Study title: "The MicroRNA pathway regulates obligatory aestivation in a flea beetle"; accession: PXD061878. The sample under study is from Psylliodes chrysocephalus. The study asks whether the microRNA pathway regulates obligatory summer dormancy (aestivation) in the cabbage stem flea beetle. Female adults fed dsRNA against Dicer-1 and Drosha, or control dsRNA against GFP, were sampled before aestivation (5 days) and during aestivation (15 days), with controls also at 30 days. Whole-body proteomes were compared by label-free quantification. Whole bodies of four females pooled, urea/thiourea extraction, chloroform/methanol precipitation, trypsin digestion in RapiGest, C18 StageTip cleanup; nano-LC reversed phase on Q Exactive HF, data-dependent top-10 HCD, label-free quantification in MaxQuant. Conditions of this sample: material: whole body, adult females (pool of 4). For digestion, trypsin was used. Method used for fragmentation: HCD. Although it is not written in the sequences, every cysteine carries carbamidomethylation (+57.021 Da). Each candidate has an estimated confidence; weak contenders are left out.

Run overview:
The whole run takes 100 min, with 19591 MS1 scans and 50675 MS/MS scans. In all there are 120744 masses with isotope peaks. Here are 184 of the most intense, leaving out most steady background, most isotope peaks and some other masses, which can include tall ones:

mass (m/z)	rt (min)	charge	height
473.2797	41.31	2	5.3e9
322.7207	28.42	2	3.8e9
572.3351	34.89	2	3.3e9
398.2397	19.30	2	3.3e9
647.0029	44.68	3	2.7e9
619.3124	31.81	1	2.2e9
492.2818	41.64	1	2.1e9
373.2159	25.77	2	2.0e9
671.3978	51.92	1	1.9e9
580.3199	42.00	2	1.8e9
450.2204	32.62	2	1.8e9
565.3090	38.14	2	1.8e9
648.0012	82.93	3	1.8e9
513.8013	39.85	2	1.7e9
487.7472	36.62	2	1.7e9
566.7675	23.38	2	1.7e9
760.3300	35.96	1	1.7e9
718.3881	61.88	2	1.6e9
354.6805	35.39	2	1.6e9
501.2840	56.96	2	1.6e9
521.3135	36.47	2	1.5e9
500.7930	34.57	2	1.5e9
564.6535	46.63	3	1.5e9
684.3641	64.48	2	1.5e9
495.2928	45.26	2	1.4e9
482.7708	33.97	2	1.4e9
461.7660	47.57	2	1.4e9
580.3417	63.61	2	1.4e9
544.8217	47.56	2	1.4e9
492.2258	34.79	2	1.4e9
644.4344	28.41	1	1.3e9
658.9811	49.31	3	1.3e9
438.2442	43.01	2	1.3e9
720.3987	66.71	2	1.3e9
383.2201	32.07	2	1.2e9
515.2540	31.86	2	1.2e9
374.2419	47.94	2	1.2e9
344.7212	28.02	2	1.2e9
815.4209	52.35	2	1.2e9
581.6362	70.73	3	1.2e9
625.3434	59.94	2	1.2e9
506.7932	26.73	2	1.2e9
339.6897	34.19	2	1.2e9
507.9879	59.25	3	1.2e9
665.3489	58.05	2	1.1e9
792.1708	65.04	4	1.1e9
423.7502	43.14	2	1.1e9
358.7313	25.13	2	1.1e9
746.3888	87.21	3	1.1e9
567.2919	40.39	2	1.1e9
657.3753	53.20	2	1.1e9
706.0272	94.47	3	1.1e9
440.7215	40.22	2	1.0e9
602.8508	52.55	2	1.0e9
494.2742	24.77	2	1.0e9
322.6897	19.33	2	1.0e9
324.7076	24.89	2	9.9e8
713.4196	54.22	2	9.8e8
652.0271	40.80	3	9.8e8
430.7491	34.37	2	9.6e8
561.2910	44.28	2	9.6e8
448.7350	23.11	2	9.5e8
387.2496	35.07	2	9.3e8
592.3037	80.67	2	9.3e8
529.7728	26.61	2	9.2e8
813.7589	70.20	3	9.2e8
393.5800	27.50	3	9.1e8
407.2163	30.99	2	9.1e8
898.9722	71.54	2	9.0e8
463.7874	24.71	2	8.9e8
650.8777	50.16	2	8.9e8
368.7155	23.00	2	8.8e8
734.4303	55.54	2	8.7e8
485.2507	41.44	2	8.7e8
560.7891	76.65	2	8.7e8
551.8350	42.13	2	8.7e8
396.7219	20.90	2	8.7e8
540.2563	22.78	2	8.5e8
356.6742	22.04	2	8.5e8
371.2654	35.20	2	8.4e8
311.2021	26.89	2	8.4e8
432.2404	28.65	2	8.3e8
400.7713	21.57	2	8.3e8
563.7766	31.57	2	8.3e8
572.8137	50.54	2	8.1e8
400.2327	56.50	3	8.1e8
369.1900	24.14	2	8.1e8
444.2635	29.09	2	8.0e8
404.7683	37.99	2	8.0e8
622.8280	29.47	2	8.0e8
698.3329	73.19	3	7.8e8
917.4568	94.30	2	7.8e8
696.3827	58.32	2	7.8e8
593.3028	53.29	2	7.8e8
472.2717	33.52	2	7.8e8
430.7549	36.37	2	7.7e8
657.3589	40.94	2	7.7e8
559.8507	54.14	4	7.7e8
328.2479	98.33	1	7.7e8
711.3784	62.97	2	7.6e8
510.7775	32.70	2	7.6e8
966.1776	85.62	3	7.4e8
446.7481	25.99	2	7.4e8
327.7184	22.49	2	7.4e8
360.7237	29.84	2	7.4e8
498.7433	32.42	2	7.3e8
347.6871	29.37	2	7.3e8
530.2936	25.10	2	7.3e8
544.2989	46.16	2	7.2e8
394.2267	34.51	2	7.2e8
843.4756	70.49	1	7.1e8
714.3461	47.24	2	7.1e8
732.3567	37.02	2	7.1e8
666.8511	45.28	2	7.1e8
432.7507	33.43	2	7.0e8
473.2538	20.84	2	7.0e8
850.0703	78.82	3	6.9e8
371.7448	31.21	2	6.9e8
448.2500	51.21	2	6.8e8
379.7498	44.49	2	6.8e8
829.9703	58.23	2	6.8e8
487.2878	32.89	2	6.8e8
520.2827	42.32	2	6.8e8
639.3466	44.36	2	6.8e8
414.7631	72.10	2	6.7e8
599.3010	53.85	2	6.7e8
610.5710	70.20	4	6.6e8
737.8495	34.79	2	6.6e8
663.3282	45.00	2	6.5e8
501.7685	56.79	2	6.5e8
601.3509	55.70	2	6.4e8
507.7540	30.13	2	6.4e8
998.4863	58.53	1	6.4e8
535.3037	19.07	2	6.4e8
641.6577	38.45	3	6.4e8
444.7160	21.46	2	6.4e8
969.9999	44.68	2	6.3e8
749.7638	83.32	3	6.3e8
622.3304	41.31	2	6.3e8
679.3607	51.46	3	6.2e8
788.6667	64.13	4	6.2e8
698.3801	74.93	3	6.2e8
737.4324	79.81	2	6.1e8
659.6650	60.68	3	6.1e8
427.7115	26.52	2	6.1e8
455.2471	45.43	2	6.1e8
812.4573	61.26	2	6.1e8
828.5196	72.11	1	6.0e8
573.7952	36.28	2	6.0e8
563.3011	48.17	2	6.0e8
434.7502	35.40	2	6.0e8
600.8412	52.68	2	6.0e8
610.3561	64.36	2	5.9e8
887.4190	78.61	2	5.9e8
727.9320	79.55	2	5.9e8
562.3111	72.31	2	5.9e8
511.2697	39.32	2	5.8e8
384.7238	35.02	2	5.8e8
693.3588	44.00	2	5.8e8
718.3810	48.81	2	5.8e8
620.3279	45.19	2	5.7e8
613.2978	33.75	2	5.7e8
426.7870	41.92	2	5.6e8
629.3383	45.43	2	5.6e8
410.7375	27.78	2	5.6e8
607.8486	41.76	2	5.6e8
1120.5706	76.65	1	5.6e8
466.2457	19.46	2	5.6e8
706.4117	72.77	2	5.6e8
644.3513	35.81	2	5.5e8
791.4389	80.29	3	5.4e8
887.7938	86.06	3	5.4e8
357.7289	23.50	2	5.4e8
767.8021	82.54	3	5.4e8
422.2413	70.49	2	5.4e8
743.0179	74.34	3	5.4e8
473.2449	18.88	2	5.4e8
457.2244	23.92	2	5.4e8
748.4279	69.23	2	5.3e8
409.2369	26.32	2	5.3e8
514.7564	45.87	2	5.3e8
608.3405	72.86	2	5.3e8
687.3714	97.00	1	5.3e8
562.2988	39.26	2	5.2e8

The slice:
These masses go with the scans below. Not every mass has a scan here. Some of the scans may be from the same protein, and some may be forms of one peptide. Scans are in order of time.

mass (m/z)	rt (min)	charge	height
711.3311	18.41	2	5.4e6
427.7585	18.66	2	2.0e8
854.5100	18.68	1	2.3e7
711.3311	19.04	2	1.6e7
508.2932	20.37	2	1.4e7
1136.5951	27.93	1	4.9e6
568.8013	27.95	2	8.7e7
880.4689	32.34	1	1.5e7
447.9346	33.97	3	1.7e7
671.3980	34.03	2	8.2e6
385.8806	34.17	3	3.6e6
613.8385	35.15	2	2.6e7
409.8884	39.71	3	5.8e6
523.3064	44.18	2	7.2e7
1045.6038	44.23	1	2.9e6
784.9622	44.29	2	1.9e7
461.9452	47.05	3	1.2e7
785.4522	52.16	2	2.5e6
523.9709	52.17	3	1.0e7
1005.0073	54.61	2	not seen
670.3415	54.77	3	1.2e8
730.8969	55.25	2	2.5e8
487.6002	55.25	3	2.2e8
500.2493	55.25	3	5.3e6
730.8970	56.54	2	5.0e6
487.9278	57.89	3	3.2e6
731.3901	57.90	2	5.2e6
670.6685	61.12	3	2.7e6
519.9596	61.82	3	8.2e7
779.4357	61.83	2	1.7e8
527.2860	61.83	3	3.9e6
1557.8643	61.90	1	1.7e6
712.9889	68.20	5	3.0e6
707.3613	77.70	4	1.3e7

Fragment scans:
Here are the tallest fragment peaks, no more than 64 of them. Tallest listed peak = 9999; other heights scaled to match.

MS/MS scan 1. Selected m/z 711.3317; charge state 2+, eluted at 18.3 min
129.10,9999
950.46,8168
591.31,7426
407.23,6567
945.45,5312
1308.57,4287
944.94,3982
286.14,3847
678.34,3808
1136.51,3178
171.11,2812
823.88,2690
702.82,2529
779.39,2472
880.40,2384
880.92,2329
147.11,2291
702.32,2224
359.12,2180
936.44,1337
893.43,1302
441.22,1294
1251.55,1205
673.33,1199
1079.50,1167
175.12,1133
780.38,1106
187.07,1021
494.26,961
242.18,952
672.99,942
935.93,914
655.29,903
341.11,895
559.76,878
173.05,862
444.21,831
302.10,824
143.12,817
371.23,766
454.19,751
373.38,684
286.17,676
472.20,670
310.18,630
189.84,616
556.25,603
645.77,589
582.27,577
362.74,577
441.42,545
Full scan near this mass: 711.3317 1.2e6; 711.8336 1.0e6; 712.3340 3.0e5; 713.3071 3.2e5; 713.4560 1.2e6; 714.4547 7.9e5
Assignment: IGN[+0.9840]GEGNTSPSPYK
Estimated confidence: 0.99
Fragment matches:
129.10  y1-H2O
143.12  a2
147.11  y1
171.11  b2
173.05  GN[+0.9840] internal
187.07  GE internal
286.14  b3
302.10  N[+0.9840]GE internal
310.18  y2
359.12  GN[+0.9840]GE internal
407.23  y3
454.19  b5-H2O
472.20  b5
494.26  y4
559.76  y11-H2O++
591.31  y5
645.77  y13-H2O++
678.34  y6
702.32  prec-H2O++
702.82  prec-NH3++
779.39  y7
893.43  y8
950.46  y9
1079.50  y10
1136.51  y11
1251.55  y12
1308.57  y13

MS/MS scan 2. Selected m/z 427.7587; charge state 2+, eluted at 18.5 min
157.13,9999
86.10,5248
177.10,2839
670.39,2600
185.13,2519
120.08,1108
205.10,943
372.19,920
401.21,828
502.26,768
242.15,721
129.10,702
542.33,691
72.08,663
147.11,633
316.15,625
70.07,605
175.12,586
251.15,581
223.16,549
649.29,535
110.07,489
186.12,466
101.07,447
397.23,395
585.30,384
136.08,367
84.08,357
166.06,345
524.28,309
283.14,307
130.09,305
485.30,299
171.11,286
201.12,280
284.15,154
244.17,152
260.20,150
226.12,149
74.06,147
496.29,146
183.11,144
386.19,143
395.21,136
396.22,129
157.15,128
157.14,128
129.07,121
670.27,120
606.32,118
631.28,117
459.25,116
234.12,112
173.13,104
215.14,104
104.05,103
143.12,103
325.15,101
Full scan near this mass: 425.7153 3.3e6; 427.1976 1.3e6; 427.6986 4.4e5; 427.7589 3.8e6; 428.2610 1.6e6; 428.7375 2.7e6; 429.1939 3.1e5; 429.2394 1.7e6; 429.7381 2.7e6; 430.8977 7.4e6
Assignment: AIGAGPQIK
Estimated confidence: 0.99
Fragment matches:
70.07  imm. P
84.08  imm. K-NH3
86.10  imm. L/I
101.07  imm. Q
129.07  GA internal
129.10  y1-H2O
130.09  y1-NH3
143.12  IG-CO internal
147.11  y1
157.13  a2
171.11  IG internal
185.13  b2
226.12  PQ internal
242.15  b3
260.20  y2
283.14  GPQ internal
396.22  GPQI internal
485.30  y4
542.33  y5
670.39  y7

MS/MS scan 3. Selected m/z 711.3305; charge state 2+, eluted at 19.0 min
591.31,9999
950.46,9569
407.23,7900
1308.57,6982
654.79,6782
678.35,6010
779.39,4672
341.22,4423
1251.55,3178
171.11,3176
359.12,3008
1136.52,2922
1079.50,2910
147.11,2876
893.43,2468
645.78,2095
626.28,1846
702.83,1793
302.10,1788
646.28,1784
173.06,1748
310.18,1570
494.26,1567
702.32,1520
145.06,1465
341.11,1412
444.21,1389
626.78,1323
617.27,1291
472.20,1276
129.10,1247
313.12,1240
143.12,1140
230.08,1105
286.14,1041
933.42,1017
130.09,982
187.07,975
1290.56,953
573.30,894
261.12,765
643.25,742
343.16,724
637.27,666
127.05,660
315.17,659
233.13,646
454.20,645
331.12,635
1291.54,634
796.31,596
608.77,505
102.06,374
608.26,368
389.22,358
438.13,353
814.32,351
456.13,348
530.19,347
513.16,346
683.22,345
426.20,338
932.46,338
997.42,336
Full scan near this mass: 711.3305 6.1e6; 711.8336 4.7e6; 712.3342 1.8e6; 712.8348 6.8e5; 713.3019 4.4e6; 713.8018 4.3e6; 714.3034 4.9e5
The same precursor as scan 1. Recurring here: that scan's y6, y7, y8, y9, y10, y11, y12 and y13.
Assignment: IGN[+0.9840]GEGNTSPSPYK
Estimated confidence: 0.99
Fragment matches:
102.06  imm. E
129.10  y1-H2O
130.09  y1-NH3
143.12  a2
145.06  GN[+0.9840]-CO internal
147.11  y1
171.11  b2
173.06  GN[+0.9840] internal
187.07  GE internal
230.08  GN[+0.9840]G internal
233.13  PY-CO internal
261.12  PY internal
286.14  b3
302.10  N[+0.9840]GE internal
310.18  y2
315.17  a4
343.16  b4
359.12  GN[+0.9840]GE internal
389.22  y3-H2O
407.23  y3
444.21  a5
454.20  b5-H2O
472.20  b5
494.26  y4
573.30  y5-H2O
591.31  y5
617.27  y12-H2O++
645.78  y13-H2O++
646.28  y13-NH3++
654.79  y13++
678.35  y6
702.32  prec-H2O++
702.83  prec-H2O++ M+1
779.39  y7
814.32  b9-NH3
893.43  y8
950.46  y9
997.42  b11-H2O
1079.50  y10
1136.52  y11
1251.55  y12
1290.56  y13-H2O
1291.54  y13-NH3
1308.57  y13

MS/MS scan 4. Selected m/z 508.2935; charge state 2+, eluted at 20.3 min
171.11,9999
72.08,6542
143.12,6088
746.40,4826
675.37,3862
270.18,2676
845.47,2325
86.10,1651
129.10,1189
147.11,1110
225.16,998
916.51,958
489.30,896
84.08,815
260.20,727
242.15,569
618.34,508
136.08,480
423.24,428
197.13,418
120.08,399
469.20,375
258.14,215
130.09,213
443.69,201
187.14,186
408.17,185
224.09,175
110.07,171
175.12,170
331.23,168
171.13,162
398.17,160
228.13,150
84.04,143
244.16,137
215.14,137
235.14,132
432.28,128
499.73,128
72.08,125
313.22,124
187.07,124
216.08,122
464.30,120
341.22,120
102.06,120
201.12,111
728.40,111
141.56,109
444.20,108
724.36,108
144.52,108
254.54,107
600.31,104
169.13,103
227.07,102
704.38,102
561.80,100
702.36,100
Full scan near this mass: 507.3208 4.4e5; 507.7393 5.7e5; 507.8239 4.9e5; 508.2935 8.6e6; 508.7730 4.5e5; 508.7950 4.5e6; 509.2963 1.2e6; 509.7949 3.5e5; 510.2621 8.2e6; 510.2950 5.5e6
Assignment: VAVAGEGTALK
Estimated confidence: 0.99
Fragment matches:
72.08  imm. V
84.04  imm. E-H2O
84.08  imm. K-NH3
86.10  imm. L/I
102.06  imm. E
129.10  y1-H2O
130.09  y1-NH3
143.12  a2
147.11  y1
171.11  b2
187.07  GE internal
228.13  VAG internal
242.15  AVA internal
260.20  y2
270.18  b3
313.22  y3-H2O
331.23  y3
341.22  b4
423.24  y9++
432.28  y4
489.30  y5
618.34  y6
675.37  y7
728.40  y8-H2O
746.40  y8
845.47  y9
916.51  y10

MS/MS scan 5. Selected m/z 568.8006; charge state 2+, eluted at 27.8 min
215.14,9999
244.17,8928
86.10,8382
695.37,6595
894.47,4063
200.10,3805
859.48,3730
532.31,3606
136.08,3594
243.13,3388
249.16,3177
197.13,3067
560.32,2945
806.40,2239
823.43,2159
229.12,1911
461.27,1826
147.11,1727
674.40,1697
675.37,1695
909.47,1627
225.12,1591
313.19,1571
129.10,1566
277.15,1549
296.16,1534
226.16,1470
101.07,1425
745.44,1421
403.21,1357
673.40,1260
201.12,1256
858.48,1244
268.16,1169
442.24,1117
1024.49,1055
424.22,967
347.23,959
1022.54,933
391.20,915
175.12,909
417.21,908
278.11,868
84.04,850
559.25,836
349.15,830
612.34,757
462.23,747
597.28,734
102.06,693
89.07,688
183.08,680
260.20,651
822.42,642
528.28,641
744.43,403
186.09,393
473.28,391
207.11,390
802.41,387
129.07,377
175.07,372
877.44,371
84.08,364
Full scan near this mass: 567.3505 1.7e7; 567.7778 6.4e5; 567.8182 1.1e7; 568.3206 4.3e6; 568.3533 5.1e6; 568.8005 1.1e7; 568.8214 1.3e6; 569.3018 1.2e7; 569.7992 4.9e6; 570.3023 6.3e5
Assignment: ELAQYANSLK
Estimated confidence: 0.99
Fragment matches:
84.04  imm. E-H2O
84.08  imm. K-NH3
86.10  imm. L/I
101.07  imm. Q
102.06  a1
129.10  y1-H2O
136.08  imm. Y
147.11  y1
186.09  AN internal
200.10  AQ internal
201.12  SL internal
215.14  a2
225.12  b2-H2O
243.13  b2
260.20  y2
296.16  b3-H2O
313.19  LAQ internal
347.23  y3
349.15  YAN internal
403.21  y7-H2O++
424.22  b4-H2O
461.27  y4
532.31  y5
695.37  y6
806.40  y7-NH3
823.43  y7
877.44  y8-NH3
894.47  y8

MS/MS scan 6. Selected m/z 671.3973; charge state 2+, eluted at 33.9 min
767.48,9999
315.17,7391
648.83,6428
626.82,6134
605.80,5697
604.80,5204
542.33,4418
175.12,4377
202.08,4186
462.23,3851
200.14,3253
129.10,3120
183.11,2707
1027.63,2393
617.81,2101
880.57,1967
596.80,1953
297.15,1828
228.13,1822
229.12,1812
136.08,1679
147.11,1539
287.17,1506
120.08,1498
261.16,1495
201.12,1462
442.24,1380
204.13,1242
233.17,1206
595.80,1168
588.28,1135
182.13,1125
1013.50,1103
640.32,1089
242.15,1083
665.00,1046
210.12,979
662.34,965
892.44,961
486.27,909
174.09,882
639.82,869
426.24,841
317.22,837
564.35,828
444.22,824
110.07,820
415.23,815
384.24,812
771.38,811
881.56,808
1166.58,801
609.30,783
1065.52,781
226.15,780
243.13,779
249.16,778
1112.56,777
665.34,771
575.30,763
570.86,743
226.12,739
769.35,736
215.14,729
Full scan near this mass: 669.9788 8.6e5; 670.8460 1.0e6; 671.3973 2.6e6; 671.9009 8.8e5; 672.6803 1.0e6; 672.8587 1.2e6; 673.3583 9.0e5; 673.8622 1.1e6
Assignment: NSLFIPKPQIGK
Estimated confidence: 0.99
Fragment matches:
120.08  imm. F
129.10  y1-H2O
147.11  y1
174.09  a2
202.08  b2
204.13  y2
287.17  a3
297.15  b3-H2O
315.17  b3
317.22  y3
384.24  y7++
444.22  b4-H2O
462.23  b4
542.33  y5
564.35  PKPQI internal
570.86  y10++
767.48  y7
880.57  y8
1027.63  y9

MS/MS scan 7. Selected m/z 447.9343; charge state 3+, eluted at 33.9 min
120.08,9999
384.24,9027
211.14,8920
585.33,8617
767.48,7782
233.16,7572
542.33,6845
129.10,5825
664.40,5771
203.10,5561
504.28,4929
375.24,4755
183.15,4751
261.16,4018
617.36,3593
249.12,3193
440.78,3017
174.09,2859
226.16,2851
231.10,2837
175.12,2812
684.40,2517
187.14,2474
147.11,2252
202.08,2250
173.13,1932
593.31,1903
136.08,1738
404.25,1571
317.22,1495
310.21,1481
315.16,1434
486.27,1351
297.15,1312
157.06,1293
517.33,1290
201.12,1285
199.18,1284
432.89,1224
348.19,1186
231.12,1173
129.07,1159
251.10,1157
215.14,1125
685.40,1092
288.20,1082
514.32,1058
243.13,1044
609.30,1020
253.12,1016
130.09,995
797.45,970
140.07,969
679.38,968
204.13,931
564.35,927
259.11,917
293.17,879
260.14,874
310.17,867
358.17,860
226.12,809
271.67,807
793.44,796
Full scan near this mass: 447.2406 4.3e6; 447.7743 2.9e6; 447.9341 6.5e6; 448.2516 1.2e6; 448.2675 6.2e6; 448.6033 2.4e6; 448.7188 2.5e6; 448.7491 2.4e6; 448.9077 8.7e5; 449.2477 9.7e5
Same neutral mass as scan 6, in a different charge state and at about the same time. Shared peaks include that scan's b2, b3, y1, y2, y3, y5, y7 and y7++.
Assignment: NSLFIPKPQIGK
Estimated confidence: 0.99
Fragment matches:
120.08  imm. F
129.10  y1-H2O
130.09  y1-NH3
147.11  y1
174.09  a2
202.08  b2
204.13  y2
271.67  y5++
297.15  b3-H2O
315.16  b3
317.22  y3
348.19  SLF internal
384.24  y7++
440.78  y8++
514.32  y9++
542.33  y5
564.35  PKPQI internal
767.48  y7

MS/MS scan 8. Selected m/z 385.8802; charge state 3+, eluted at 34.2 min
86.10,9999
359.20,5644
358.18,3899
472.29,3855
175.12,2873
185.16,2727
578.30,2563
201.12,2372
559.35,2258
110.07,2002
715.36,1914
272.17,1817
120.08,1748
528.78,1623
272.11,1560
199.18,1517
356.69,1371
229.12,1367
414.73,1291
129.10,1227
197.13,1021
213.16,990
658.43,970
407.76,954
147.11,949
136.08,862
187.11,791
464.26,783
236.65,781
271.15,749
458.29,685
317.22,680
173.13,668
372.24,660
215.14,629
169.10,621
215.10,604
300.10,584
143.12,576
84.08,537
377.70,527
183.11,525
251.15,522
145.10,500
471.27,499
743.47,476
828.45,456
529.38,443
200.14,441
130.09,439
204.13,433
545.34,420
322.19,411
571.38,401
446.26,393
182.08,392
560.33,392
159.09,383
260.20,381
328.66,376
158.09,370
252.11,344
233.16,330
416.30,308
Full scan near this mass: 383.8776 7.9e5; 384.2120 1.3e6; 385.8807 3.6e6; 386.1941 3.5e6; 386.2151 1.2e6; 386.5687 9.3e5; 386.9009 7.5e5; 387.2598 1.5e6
Assignment: VDLLHNAAFR
Estimated confidence: 0.99
Fragment matches:
86.10  imm. L/I
110.07  imm. H
120.08  imm. F
158.09  y1-NH3
175.12  y1
187.11  a2
201.12  DL-CO internal
215.10  b2
229.12  DL internal
251.15  LH internal
252.11  HN internal
322.19  y2
358.18  y6++
414.73  y7++
464.26  y4
471.27  y8++
528.78  y9++
578.30  y5
715.36  y6
828.45  y7

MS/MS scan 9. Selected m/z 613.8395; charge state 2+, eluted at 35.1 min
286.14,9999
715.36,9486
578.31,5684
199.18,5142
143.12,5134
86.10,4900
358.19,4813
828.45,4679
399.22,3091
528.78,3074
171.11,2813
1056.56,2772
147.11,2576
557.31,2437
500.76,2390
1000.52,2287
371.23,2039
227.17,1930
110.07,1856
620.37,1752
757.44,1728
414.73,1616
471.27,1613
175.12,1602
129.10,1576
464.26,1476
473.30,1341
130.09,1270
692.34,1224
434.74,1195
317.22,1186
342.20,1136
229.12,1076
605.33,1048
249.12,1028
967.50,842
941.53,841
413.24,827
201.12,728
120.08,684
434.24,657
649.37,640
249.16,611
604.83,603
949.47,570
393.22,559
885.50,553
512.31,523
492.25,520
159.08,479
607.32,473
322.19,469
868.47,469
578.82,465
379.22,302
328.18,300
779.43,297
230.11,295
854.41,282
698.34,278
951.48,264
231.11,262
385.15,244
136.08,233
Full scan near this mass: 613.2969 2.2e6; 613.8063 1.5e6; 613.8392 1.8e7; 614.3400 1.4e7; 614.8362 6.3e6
Compared with scan 8, this peptide measures about 71.05 Da heavier. Shared peaks include that scan's y4, y5, y6, y6++, y7, y7++, y8++ and y9++. Shifted by that mass: scan 8's b2 to 286.14 (b3 here).
Assignment: AVDLLHNAAFR
Estimated confidence: 0.90
Fragment matches:
86.10  imm. L/I
110.07  imm. H
120.08  imm. F
143.12  a2
171.11  b2
175.12  y1
201.12  DL-CO internal
229.12  DL internal
286.14  b3
322.19  y2
328.18  VDL internal
358.19  y6++
371.23  a4
393.22  y3
399.22  b4
414.73  y7++
464.26  y4
471.27  y8++
512.31  b5
528.78  y9++
578.31  y5
604.83  prec-H2O++
605.33  prec-NH3++
649.37  b6
698.34  y6-NH3
715.36  y6
828.45  y7
941.53  y8
1056.56  y9
Apparently also in the isolation window: LLDQHFGVGLK/2 at m/z 613.85, with y1 147.11, b2 227.17, y3 317.22, b3 342.20, y5 473.30, b5 607.32, y6 620.37, y8 885.50, b9 967.50, y9 1000.52

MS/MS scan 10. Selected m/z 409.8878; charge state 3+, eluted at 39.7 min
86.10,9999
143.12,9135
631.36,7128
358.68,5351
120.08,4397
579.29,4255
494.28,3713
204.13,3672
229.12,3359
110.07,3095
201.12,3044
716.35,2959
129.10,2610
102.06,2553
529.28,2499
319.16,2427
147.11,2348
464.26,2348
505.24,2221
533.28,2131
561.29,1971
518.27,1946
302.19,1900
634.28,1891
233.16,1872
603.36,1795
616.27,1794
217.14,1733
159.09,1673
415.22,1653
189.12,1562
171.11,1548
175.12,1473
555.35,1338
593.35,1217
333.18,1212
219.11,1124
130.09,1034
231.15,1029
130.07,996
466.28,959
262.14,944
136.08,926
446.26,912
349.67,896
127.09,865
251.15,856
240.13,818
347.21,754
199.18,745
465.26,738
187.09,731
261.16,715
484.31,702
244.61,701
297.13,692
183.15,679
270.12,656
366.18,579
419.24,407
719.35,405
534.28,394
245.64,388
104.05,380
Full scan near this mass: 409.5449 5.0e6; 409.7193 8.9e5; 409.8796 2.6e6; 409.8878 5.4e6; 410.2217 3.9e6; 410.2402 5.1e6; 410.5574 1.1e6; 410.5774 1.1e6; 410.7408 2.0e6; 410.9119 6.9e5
Compared with scan 9, the neutral mass is about 0.98 Da heavier. The peaks in common include scan 9's b2, y1 and y4. Moved by the same mass, divided by the ion's charge: that scan's y5 to 579.29, y6 to 716.35, y6++ to 358.68, y7++ to 415.22, y9++ to 529.28.
Assignment: AVDLLHN[+0.9840]AAFR
Estimated confidence: 0.99
Fragment matches:
86.10  imm. L/I
110.07  imm. H
120.08  imm. F
143.12  a2
171.11  b2
175.12  y1
201.12  DL-CO internal
219.11  AF internal
229.12  DL internal
251.15  LH internal
358.68  y6++
415.22  y7++
464.26  y4
518.27  b10-H2O++
529.28  y9++
579.29  y5
631.36  b6-H2O
716.35  y6

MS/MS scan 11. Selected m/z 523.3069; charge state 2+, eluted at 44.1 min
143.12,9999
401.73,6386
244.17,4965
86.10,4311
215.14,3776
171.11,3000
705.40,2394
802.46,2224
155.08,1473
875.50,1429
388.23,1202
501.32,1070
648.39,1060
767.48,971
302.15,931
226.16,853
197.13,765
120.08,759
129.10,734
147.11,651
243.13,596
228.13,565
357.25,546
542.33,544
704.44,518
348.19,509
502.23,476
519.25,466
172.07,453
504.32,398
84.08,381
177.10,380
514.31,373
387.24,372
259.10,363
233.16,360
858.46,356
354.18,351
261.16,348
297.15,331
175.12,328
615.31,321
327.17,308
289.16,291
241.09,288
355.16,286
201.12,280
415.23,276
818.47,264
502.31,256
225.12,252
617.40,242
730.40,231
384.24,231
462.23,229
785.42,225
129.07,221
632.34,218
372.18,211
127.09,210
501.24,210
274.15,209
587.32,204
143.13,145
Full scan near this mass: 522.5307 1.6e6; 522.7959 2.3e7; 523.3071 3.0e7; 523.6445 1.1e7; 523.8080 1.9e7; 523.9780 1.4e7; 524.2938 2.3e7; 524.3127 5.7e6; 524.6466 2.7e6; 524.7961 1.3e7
Assignment: GLGNSLFIPK
Estimated confidence: 0.99
Fragment matches:
84.08  imm. K-NH3
86.10  imm. L/I
120.08  imm. F
129.10  y1-H2O
143.12  a2
147.11  y1
171.11  b2
172.07  GN internal
201.12  SL internal
226.16  y2-H2O
228.13  b3
233.16  LF-CO internal
241.09  GNS-H2O internal
244.17  y2
259.10  GNS internal
261.16  LF internal
348.19  SLF internal
357.25  y3
462.23  NSLF internal
504.32  y4
617.40  y5
704.44  y6
785.42  b8-NH3
818.47  y7
858.46  y8-NH3
875.50  y8

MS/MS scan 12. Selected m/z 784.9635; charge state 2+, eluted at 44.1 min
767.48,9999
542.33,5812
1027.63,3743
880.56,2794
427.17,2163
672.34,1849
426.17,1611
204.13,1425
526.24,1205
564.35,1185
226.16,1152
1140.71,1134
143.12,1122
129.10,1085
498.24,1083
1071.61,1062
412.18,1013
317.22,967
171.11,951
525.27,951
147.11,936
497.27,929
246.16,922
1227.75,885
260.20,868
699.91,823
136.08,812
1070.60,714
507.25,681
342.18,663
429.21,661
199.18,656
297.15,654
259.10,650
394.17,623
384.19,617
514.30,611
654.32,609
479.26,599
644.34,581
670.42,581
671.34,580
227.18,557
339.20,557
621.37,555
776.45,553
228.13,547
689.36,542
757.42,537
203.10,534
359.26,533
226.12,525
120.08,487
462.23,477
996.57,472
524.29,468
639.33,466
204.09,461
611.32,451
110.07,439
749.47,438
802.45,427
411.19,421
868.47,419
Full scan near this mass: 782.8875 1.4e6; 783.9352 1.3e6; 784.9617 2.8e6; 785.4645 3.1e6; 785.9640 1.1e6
Relative to scan 7, this peptide measures about 227.13 Da heavier. Shared peaks include scan 7's y1, y2, y3, y5 and y7. Moved by the same mass: that scan's b2 to 429.21 (b5 here).
Assignment: GLGNSLFIPKPQIGK
Estimated confidence: 0.99
Fragment matches:
120.08  imm. F
129.10  y1-H2O
143.12  a2
147.11  y1
171.11  b2
204.13  y2
226.12  PQ internal
226.16  PK internal
228.13  b3
259.10  GNS internal
317.22  y3
339.20  PQI internal
342.18  b4
411.19  b5-H2O
412.18  b5-NH3
429.21  b5
514.30  b10++
525.27  b6-NH3
542.33  y5
564.35  PKPQI internal
621.37  PKPQIG internal
670.42  y6
672.34  b7-NH3
689.36  b7
699.91  y13++
767.48  y7
776.45  prec-NH3++
802.45  b8
880.56  y8
1027.63  y9
1140.71  y10
1227.75  y11

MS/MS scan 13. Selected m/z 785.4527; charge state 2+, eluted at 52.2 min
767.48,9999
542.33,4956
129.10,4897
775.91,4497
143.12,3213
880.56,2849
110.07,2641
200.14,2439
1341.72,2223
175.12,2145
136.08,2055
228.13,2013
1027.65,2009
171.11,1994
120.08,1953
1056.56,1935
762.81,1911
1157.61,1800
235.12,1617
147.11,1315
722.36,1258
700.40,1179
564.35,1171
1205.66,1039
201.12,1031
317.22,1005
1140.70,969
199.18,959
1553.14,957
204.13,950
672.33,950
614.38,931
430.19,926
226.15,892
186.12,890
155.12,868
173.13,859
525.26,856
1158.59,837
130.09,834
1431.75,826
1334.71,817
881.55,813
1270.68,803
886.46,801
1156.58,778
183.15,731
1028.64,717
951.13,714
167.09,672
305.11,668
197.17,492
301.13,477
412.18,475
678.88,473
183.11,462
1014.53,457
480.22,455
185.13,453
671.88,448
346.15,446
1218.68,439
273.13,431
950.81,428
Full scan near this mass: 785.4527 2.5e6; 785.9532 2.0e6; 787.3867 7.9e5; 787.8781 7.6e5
Against scan 12, this peptide measures about 0.98 Da heavier. Shared peaks include that scan's b3, y1, y2, y3, y5, y7, y8 and y10. Shifted by that mass, divided by the ion's charge: scan 12's b5 to 430.19, y13++ to 700.40.
Assignment: GLGN[+0.9840]SLFIPKPQIGK
Estimated confidence: 0.99
Fragment matches:
120.08  imm. F
129.10  y1-H2O
130.09  y1-NH3
143.12  a2
147.11  y1
171.11  b2
173.13  SL-CO internal
183.11  SL-H2O internal
186.12  y2-H2O
200.14  a3
201.12  SL internal
204.13  y2
226.15  PK internal
228.13  b3
317.22  y3
412.18  b5-H2O
430.19  b5
525.26  b6-H2O
542.33  y5
564.35  PKPQI internal
614.38  y11++
671.88  y12++
672.33  b7-H2O
700.40  y13++
767.48  y7
880.56  y8
1140.70  y10

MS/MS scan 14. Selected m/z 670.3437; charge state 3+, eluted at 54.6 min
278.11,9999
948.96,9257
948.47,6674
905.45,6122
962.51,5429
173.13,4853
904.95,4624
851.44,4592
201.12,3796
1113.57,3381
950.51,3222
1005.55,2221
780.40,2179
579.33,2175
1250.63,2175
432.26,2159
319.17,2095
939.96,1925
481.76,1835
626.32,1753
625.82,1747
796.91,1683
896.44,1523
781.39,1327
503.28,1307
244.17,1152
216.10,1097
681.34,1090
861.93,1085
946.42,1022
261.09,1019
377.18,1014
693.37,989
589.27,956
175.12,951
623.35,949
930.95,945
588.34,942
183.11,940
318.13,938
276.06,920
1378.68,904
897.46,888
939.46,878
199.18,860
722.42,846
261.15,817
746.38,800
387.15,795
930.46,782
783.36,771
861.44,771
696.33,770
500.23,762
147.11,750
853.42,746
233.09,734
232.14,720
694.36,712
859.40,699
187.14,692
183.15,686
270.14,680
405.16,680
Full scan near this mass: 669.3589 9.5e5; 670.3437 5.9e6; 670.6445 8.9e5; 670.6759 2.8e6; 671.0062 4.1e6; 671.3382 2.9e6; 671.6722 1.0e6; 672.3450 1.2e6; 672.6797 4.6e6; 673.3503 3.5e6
Assignment: ISSETLQHYVASNFLSGR
Estimated confidence: 0.99
Fragment matches:
173.13  a2
175.12  y1
183.11  b2-H2O
201.12  b2
232.14  y2
270.14  b3-H2O
318.13  SET internal
319.17  y3
405.16  SSET internal
432.26  y4
500.23  b5-H2O
579.33  y5
625.82  y11++
626.32  y11++ M+1
681.34  y12-NH3++
693.37  y6
780.40  y7
796.91  y14++
851.44  y8
861.44  y15++
896.44  b8
904.95  y16++
905.45  y16++ M+1
939.46  y17-H2O++
939.96  y17-NH3++
948.47  y17++
948.96  y17++ M+1
950.51  y9
1113.57  y10
1250.63  y11
1378.68  y12

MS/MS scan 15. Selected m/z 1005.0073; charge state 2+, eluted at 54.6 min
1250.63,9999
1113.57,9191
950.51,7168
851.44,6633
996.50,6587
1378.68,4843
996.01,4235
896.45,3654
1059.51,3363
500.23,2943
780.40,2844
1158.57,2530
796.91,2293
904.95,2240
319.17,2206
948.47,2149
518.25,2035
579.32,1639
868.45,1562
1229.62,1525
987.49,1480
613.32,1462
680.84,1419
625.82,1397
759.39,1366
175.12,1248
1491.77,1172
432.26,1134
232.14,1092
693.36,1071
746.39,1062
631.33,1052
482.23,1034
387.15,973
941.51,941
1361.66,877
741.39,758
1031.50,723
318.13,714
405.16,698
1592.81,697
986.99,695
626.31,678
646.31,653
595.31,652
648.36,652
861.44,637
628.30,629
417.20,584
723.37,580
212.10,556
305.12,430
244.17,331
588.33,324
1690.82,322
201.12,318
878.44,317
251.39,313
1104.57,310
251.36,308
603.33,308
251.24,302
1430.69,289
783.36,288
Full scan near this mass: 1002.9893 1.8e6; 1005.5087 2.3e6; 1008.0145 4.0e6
Same neutral mass as scan 14, at another charge and at about the same time. The peaks in common include that scan's y10, y11, y11++, y12, y14++, y15++, y16++ and y17++.
Assignment: ISSETLQHYVASNFLSGR
Estimated confidence: 0.99
Fragment matches:
175.12  y1
201.12  b2
232.14  y2
318.13  SET internal
319.17  y3
405.16  SSET internal
417.20  b4
432.26  y4
500.23  b5-H2O
518.25  b5
579.32  y5
603.33  a6
613.32  b6-H2O
625.82  y11++
631.33  b6
680.84  y12-H2O++
693.36  y6
746.39  y13++
759.39  b7
780.40  y7
796.91  y14++
851.44  y8
861.44  y15++
868.45  a8
878.44  b8-H2O
896.45  b8
904.95  y16++
948.47  y17++
950.51  y9
996.01  prec-H2O++
996.50  prec-NH3++
1059.51  b9
1113.57  y10
1158.57  b10
1229.62  b11
1250.63  y11
1361.66  y12-NH3
1378.68  y12
1430.69  b13
1491.77  y13
1592.81  y14

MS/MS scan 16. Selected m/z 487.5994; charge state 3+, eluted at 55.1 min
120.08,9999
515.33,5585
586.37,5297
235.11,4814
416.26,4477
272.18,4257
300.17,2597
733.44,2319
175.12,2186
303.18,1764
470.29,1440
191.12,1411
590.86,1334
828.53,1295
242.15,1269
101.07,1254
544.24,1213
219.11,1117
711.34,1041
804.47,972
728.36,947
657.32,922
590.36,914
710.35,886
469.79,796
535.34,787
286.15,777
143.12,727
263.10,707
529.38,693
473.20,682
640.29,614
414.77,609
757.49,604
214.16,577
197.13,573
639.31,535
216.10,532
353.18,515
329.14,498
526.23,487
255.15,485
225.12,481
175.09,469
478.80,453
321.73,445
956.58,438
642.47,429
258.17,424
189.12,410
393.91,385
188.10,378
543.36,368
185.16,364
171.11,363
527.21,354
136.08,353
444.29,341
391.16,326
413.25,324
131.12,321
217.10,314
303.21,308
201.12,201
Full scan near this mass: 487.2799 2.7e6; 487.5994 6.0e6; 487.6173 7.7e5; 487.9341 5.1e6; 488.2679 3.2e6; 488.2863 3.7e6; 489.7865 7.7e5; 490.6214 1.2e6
Assignment: NTQEALAFAVLQR
Estimated confidence: 0.99
Fragment matches:
101.07  imm. Q
120.08  imm. F
143.12  AV-CO internal
171.11  AV internal
175.12  y1
188.10  a2
191.12  AF-CO internal
214.16  LQ-CO internal
216.10  b2
219.11  AF internal
242.15  LQ internal
258.17  y4++
286.15  y2-NH3
303.18  y2
329.14  QEA internal
416.26  y3
473.20  b4
515.33  y4
526.23  b5-H2O
527.21  b5-NH3
544.24  b5
586.37  y5
639.31  b6-H2O
640.29  b6-NH3
657.32  b6
710.35  b7-H2O
711.34  b7-NH3
728.36  b7
733.44  y6
804.47  y7
Apparently also in the isolation window: DFQLQADIILKR/3 at m/z 487.28, with b2 263.10, y2 303.21, b3 391.16, y4 529.38, y5 642.47, y6 757.49, y7 828.53

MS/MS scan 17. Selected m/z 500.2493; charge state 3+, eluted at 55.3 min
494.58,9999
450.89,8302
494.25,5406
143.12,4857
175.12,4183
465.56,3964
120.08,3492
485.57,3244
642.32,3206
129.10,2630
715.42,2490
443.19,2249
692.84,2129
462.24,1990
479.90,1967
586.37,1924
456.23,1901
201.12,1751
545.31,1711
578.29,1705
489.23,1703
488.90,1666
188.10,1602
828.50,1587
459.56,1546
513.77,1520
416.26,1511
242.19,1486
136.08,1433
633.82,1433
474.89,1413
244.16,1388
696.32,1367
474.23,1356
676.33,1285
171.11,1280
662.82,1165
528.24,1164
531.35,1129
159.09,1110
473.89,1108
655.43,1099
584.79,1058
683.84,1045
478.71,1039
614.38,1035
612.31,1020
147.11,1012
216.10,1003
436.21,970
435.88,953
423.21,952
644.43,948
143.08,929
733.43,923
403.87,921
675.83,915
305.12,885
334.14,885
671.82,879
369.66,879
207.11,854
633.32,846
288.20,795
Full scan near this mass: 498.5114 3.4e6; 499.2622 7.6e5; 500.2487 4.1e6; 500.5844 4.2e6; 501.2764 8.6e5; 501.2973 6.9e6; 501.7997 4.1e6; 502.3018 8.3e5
Against scan 16, the neutral mass is about 37.95 Da heavier. Shared peaks include scan 16's b2, y1, y3, y5 and y6.
Assignment: NTQEALAFAVLQR + a calcium ion in place of two protons (+37.947 Da) (site open)
Estimated confidence: 0.90
Fragment matches:
120.08  imm. F
175.12  y1
188.10  a2
216.10  b2
416.26  y3
462.24  y12+++
494.25  prec-H2O+++
494.58  prec-NH3+++
578.29  y10++
586.37  y5
633.32  y11-H2O++
633.82  y11-NH3++
642.32  y11++
683.84  y12-H2O++
692.84  y12++
733.43  y6

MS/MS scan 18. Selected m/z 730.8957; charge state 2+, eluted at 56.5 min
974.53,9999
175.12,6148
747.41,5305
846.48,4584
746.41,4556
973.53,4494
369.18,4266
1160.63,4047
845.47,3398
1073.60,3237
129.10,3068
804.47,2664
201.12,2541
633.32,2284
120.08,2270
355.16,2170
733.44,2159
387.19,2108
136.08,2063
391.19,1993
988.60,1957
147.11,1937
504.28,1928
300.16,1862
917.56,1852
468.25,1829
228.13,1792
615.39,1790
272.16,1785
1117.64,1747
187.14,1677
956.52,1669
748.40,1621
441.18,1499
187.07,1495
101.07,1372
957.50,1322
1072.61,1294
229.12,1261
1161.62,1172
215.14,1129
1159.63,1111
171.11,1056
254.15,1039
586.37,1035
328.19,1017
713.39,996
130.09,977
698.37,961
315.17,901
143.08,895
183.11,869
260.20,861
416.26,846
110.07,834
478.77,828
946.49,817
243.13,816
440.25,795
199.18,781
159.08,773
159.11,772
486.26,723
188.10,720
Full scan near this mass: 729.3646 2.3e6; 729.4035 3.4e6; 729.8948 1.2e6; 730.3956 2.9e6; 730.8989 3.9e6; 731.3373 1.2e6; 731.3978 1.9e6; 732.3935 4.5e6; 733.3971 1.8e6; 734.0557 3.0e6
The same neutral mass as scan 16, at another charge. Recurring here: that scan's y1, y3, y5, y6 and y7.
Assignment: NTQEALAFAVLQR
Estimated confidence: 0.99
Fragment matches:
101.07  imm. Q
120.08  imm. F
175.12  y1
188.10  a2
416.26  y3
586.37  y5
733.44  y6
804.47  y7
917.56  y8
988.60  y9
1117.64  y10

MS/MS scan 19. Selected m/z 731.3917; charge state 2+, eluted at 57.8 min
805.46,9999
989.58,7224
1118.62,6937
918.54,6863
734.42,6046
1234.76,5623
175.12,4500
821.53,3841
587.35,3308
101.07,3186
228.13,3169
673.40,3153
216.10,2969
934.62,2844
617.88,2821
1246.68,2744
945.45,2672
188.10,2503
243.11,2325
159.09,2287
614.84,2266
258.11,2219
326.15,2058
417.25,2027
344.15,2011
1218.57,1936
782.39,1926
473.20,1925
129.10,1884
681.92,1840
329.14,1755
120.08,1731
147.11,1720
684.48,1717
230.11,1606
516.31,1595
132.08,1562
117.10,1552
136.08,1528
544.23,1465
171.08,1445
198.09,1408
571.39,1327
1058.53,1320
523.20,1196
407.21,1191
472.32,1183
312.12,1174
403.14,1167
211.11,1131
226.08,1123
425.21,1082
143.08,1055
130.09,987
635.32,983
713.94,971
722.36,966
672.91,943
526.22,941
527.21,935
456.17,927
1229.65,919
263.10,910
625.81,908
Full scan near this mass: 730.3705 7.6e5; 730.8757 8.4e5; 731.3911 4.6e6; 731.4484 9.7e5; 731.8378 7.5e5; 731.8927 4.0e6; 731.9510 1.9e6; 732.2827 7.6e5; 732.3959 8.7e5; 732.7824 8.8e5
Relative to scan 18, this peptide measures about 0.99 Da heavier. The peaks in common include that scan's y1. Shifted by that mass: that scan's y3 to 417.25, y5 to 587.35, y6 to 734.42, y7 to 805.46, y8 to 918.54.
Assignment: NTQEALAFAVLQ[+0.9840]R
Estimated confidence: 0.98
Fragment matches:
101.07  imm. Q
120.08  imm. F
175.12  y1
188.10  a2
198.09  b2-H2O
216.10  b2
230.11  TQ internal
258.11  QE internal
326.15  b3-H2O
329.14  QEA internal
344.15  b3
417.25  y3
456.17  b4-NH3
473.20  b4
516.31  y4
526.22  b5-H2O
527.21  b5-NH3
544.23  b5
587.35  y5
614.84  y11-H2O++
734.42  y6
805.46  y7
918.54  y8
989.58  y9
1118.62  y10
1229.65  y11-NH3
1246.68  y11

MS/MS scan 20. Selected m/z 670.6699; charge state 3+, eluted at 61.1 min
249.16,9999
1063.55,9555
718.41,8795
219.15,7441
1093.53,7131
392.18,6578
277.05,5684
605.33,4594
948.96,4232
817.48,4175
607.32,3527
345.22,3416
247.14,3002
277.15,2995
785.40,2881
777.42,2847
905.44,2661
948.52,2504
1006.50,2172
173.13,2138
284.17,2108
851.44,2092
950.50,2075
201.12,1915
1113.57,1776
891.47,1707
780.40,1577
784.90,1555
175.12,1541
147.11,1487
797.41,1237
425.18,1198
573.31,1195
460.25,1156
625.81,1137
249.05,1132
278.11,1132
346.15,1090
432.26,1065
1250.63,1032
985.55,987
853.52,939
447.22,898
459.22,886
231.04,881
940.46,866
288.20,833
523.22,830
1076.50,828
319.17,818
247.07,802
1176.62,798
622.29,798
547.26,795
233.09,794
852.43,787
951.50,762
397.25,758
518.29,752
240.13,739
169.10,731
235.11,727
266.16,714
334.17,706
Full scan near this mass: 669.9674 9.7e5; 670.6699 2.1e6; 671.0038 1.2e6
Against scan 14, the neutral mass is about 0.98 Da heavier. Shared peaks include scan 14's y3, y4, y7, y8, y9, y10, y11 and y11++. Shifted by that mass, divided by the ion's charge: that scan's y14++ to 797.41, y16++ to 905.44, y17++ to 948.96.
Assignment: ISSETLQ[+0.9840]HYVASNFLSGR
Estimated confidence: 0.95
Fragment matches:
173.13  a2
175.12  y1
201.12  b2
319.17  y3
432.26  y4
625.81  y11++
780.40  y7
797.41  y14++
851.44  y8
905.44  y16++
948.96  y17++
950.50  y9
1113.57  y10
1250.63  y11

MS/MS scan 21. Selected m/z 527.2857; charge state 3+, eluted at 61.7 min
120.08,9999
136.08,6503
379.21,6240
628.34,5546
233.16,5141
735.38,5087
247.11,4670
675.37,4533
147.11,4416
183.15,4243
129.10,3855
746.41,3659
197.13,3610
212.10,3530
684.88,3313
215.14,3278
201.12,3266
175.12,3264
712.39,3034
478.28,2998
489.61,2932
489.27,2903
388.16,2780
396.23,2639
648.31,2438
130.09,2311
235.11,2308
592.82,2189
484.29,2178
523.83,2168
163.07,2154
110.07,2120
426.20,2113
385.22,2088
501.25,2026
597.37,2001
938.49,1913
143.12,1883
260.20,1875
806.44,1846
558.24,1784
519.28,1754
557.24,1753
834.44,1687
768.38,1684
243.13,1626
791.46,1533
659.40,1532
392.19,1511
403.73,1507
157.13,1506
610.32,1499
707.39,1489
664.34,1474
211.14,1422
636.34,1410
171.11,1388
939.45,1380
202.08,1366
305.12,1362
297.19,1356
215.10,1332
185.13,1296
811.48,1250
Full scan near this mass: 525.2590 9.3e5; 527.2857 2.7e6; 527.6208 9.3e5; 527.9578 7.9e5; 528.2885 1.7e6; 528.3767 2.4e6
Assignment: unknown

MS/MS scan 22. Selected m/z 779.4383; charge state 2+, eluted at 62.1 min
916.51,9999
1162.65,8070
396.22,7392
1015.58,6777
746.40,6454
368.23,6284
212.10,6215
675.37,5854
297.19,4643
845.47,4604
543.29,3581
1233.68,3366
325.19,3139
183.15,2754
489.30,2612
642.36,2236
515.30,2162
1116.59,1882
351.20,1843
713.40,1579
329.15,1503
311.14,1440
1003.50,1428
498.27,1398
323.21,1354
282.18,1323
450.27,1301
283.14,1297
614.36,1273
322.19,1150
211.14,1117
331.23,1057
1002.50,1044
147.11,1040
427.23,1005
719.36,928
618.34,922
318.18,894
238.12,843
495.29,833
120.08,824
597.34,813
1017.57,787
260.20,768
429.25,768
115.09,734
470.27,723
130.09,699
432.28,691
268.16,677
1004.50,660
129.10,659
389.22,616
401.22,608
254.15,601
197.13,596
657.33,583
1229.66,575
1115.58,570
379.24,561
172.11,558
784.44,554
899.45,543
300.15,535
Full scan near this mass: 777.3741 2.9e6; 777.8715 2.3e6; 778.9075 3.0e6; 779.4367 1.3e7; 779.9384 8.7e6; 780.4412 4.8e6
Relative to scan 4, this peptide measures about 542.29 Da heavier. Shared peaks include that scan's y3, y4, y5, y6, y7, y8, y9 and y10. Moved by the same mass: scan 4's b2 to 713.40 (b8 here).
Assignment: GGPLAFVAVAGEGTALK
Estimated confidence: 0.99
Fragment matches:
120.08  imm. F
129.10  y1-H2O
130.09  y1-NH3
147.11  y1
183.15  PL-CO internal
211.14  PL internal
212.10  b3
260.20  y2
268.16  GPL internal
282.18  PLA internal
297.19  a4
318.18  AFV internal
325.19  b4
331.23  y3
368.23  a5
389.22  AFVA internal
396.22  b5
429.25  PLAF internal
432.28  y4
489.30  y5
515.30  a6
543.29  b6
614.36  a7
618.34  y6
642.36  b7
675.37  y7
713.40  b8
746.40  y8
845.47  y9
916.51  y10
1015.58  y11
1162.65  y12
1233.68  y13

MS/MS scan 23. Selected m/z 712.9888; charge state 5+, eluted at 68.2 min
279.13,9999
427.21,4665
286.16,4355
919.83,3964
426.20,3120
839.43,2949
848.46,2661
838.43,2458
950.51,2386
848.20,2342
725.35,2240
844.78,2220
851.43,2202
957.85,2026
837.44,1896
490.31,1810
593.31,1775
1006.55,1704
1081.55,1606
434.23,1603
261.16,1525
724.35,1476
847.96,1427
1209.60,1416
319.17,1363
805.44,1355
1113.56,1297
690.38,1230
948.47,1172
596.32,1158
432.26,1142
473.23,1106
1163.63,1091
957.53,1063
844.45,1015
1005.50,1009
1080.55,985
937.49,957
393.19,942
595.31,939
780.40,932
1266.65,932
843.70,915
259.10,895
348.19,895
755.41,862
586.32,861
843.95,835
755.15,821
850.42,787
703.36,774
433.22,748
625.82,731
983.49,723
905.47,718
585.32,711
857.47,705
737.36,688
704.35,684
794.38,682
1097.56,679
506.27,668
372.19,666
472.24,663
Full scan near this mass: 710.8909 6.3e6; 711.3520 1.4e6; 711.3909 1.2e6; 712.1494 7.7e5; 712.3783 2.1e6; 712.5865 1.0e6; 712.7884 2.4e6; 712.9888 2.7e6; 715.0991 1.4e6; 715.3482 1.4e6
Assignment: GLGNSLFIPKPQIGKISSETLQHYVASNFLSGR at M+2
Estimated confidence: 0.85
Fragment matches:
259.10  GNS internal
319.17  y3
348.19  SLF internal
372.19  LGNS internal
432.26  y4
472.24  ETLQ internal
625.82  y11++
780.40  y7
844.78  y23+++
851.43  y8
919.83  y25+++
948.47  y17++
950.51  y9
957.53  y26+++
1006.55  y27+++
1097.56  y20++
1113.56  y10
1209.60  y22-NH3++
1266.65  y23++

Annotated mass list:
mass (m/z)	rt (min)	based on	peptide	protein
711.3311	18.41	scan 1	IGN[+0.9840]GEGNTSPSPYK	Cytochrome b-c1 complex subunit 2, mitochondrial (A0A9P0G6Y1)
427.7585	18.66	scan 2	AIGAGPQIK	Cytochrome b-c1 complex subunit 2, mitochondrial (A0A9P0G6Y1)
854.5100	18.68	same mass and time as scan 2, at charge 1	AIGAGPQIK	Cytochrome b-c1 complex subunit 2, mitochondrial (A0A9P0G6Y1)
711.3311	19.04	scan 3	IGN[+0.9840]GEGNTSPSPYK	Cytochrome b-c1 complex subunit 2, mitochondrial (A0A9P0G6Y1)
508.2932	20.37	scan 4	VAVAGEGTALK	Cytochrome b-c1 complex subunit 2, mitochondrial (A0A9P0G6Y1)
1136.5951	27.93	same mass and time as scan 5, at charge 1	ELAQYANSLK	Cytochrome b-c1 complex subunit 2, mitochondrial (A0A9P0G6Y1)
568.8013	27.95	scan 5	ELAQYANSLK	Cytochrome b-c1 complex subunit 2, mitochondrial (A0A9P0G6Y1)
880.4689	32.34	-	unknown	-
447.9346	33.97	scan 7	NSLFIPKPQIGK	Cytochrome b-c1 complex subunit 2, mitochondrial (A0A9P0G6Y1)
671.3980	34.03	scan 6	NSLFIPKPQIGK	Cytochrome b-c1 complex subunit 2, mitochondrial (A0A9P0G6Y1)
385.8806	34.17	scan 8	VDLLHNAAFR	Cytochrome b-c1 complex subunit 2, mitochondrial (A0A9P0G6Y1)
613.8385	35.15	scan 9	AVDLLHNAAFR	Cytochrome b-c1 complex subunit 2, mitochondrial (A0A9P0G6Y1)
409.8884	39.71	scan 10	AVDLLHN[+0.9840]AAFR	Cytochrome b-c1 complex subunit 2, mitochondrial (A0A9P0G6Y1)
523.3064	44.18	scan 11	GLGNSLFIPK	Cytochrome b-c1 complex subunit 2, mitochondrial (A0A9P0G6Y1)
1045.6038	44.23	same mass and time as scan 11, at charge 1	GLGNSLFIPK	Cytochrome b-c1 complex subunit 2, mitochondrial (A0A9P0G6Y1)
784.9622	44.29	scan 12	GLGNSLFIPKPQIGK	Cytochrome b-c1 complex subunit 2, mitochondrial (A0A9P0G6Y1)
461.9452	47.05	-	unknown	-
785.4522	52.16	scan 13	GLGN[+0.9840]SLFIPKPQIGK	Cytochrome b-c1 complex subunit 2, mitochondrial (A0A9P0G6Y1)
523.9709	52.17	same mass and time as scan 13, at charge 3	GLGN[+0.9840]SLFIPKPQIGK	Cytochrome b-c1 complex subunit 2, mitochondrial (A0A9P0G6Y1)
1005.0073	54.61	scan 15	ISSETLQHYVASNFLSGR	Cytochrome b-c1 complex subunit 2, mitochondrial (A0A9P0G6Y1)
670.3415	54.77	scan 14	ISSETLQHYVASNFLSGR	Cytochrome b-c1 complex subunit 2, mitochondrial (A0A9P0G6Y1)
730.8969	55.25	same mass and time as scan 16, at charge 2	NTQEALAFAVLQR	Cytochrome b-c1 complex subunit 2, mitochondrial (A0A9P0G6Y1)
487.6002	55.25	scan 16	NTQEALAFAVLQR	Cytochrome b-c1 complex subunit 2, mitochondrial (A0A9P0G6Y1)
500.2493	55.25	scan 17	NTQEALAFAVLQR with a calcium ion in place of two protons (+37.947 Da) (unlocalised)	Cytochrome b-c1 complex subunit 2, mitochondrial (A0A9P0G6Y1)
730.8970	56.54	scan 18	NTQEALAFAVLQR	Cytochrome b-c1 complex subunit 2, mitochondrial (A0A9P0G6Y1)
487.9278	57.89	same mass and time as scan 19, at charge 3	NTQEALAFAVLQ[+0.9840]R	Cytochrome b-c1 complex subunit 2, mitochondrial (A0A9P0G6Y1)
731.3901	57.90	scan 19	NTQEALAFAVLQ[+0.9840]R	Cytochrome b-c1 complex subunit 2, mitochondrial (A0A9P0G6Y1)
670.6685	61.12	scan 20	ISSETLQ[+0.9840]HYVASNFLSGR	Cytochrome b-c1 complex subunit 2, mitochondrial (A0A9P0G6Y1)
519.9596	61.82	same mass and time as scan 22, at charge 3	GGPLAFVAVAGEGTALK	Cytochrome b-c1 complex subunit 2, mitochondrial (A0A9P0G6Y1)
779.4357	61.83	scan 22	GGPLAFVAVAGEGTALK	Cytochrome b-c1 complex subunit 2, mitochondrial (A0A9P0G6Y1)
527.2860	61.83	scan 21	unknown	-
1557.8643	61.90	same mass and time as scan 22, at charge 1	GGPLAFVAVAGEGTALK	Cytochrome b-c1 complex subunit 2, mitochondrial (A0A9P0G6Y1)
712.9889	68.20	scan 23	GLGNSLFIPKPQIGKISSETLQHYVASNFLSGR at M+2	Cytochrome b-c1 complex subunit 2, mitochondrial (A0A9P0G6Y1)
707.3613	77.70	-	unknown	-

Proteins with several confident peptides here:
- Scans 1, 2, 3, 4, 5, 6, 7, 8, 9, 10, 11, 12, 13, 14, 15, 16, 17, 18, 19, 20, 22 and 23: 13 peptides of Cytochrome b-c1 complex subunit 2, mitochondrial (PSYICH_LOCUS1411, A0A9P0G6Y1). These scans cover residues 167-177, 180-212, 224-247 and 256-294 of its 442 residues.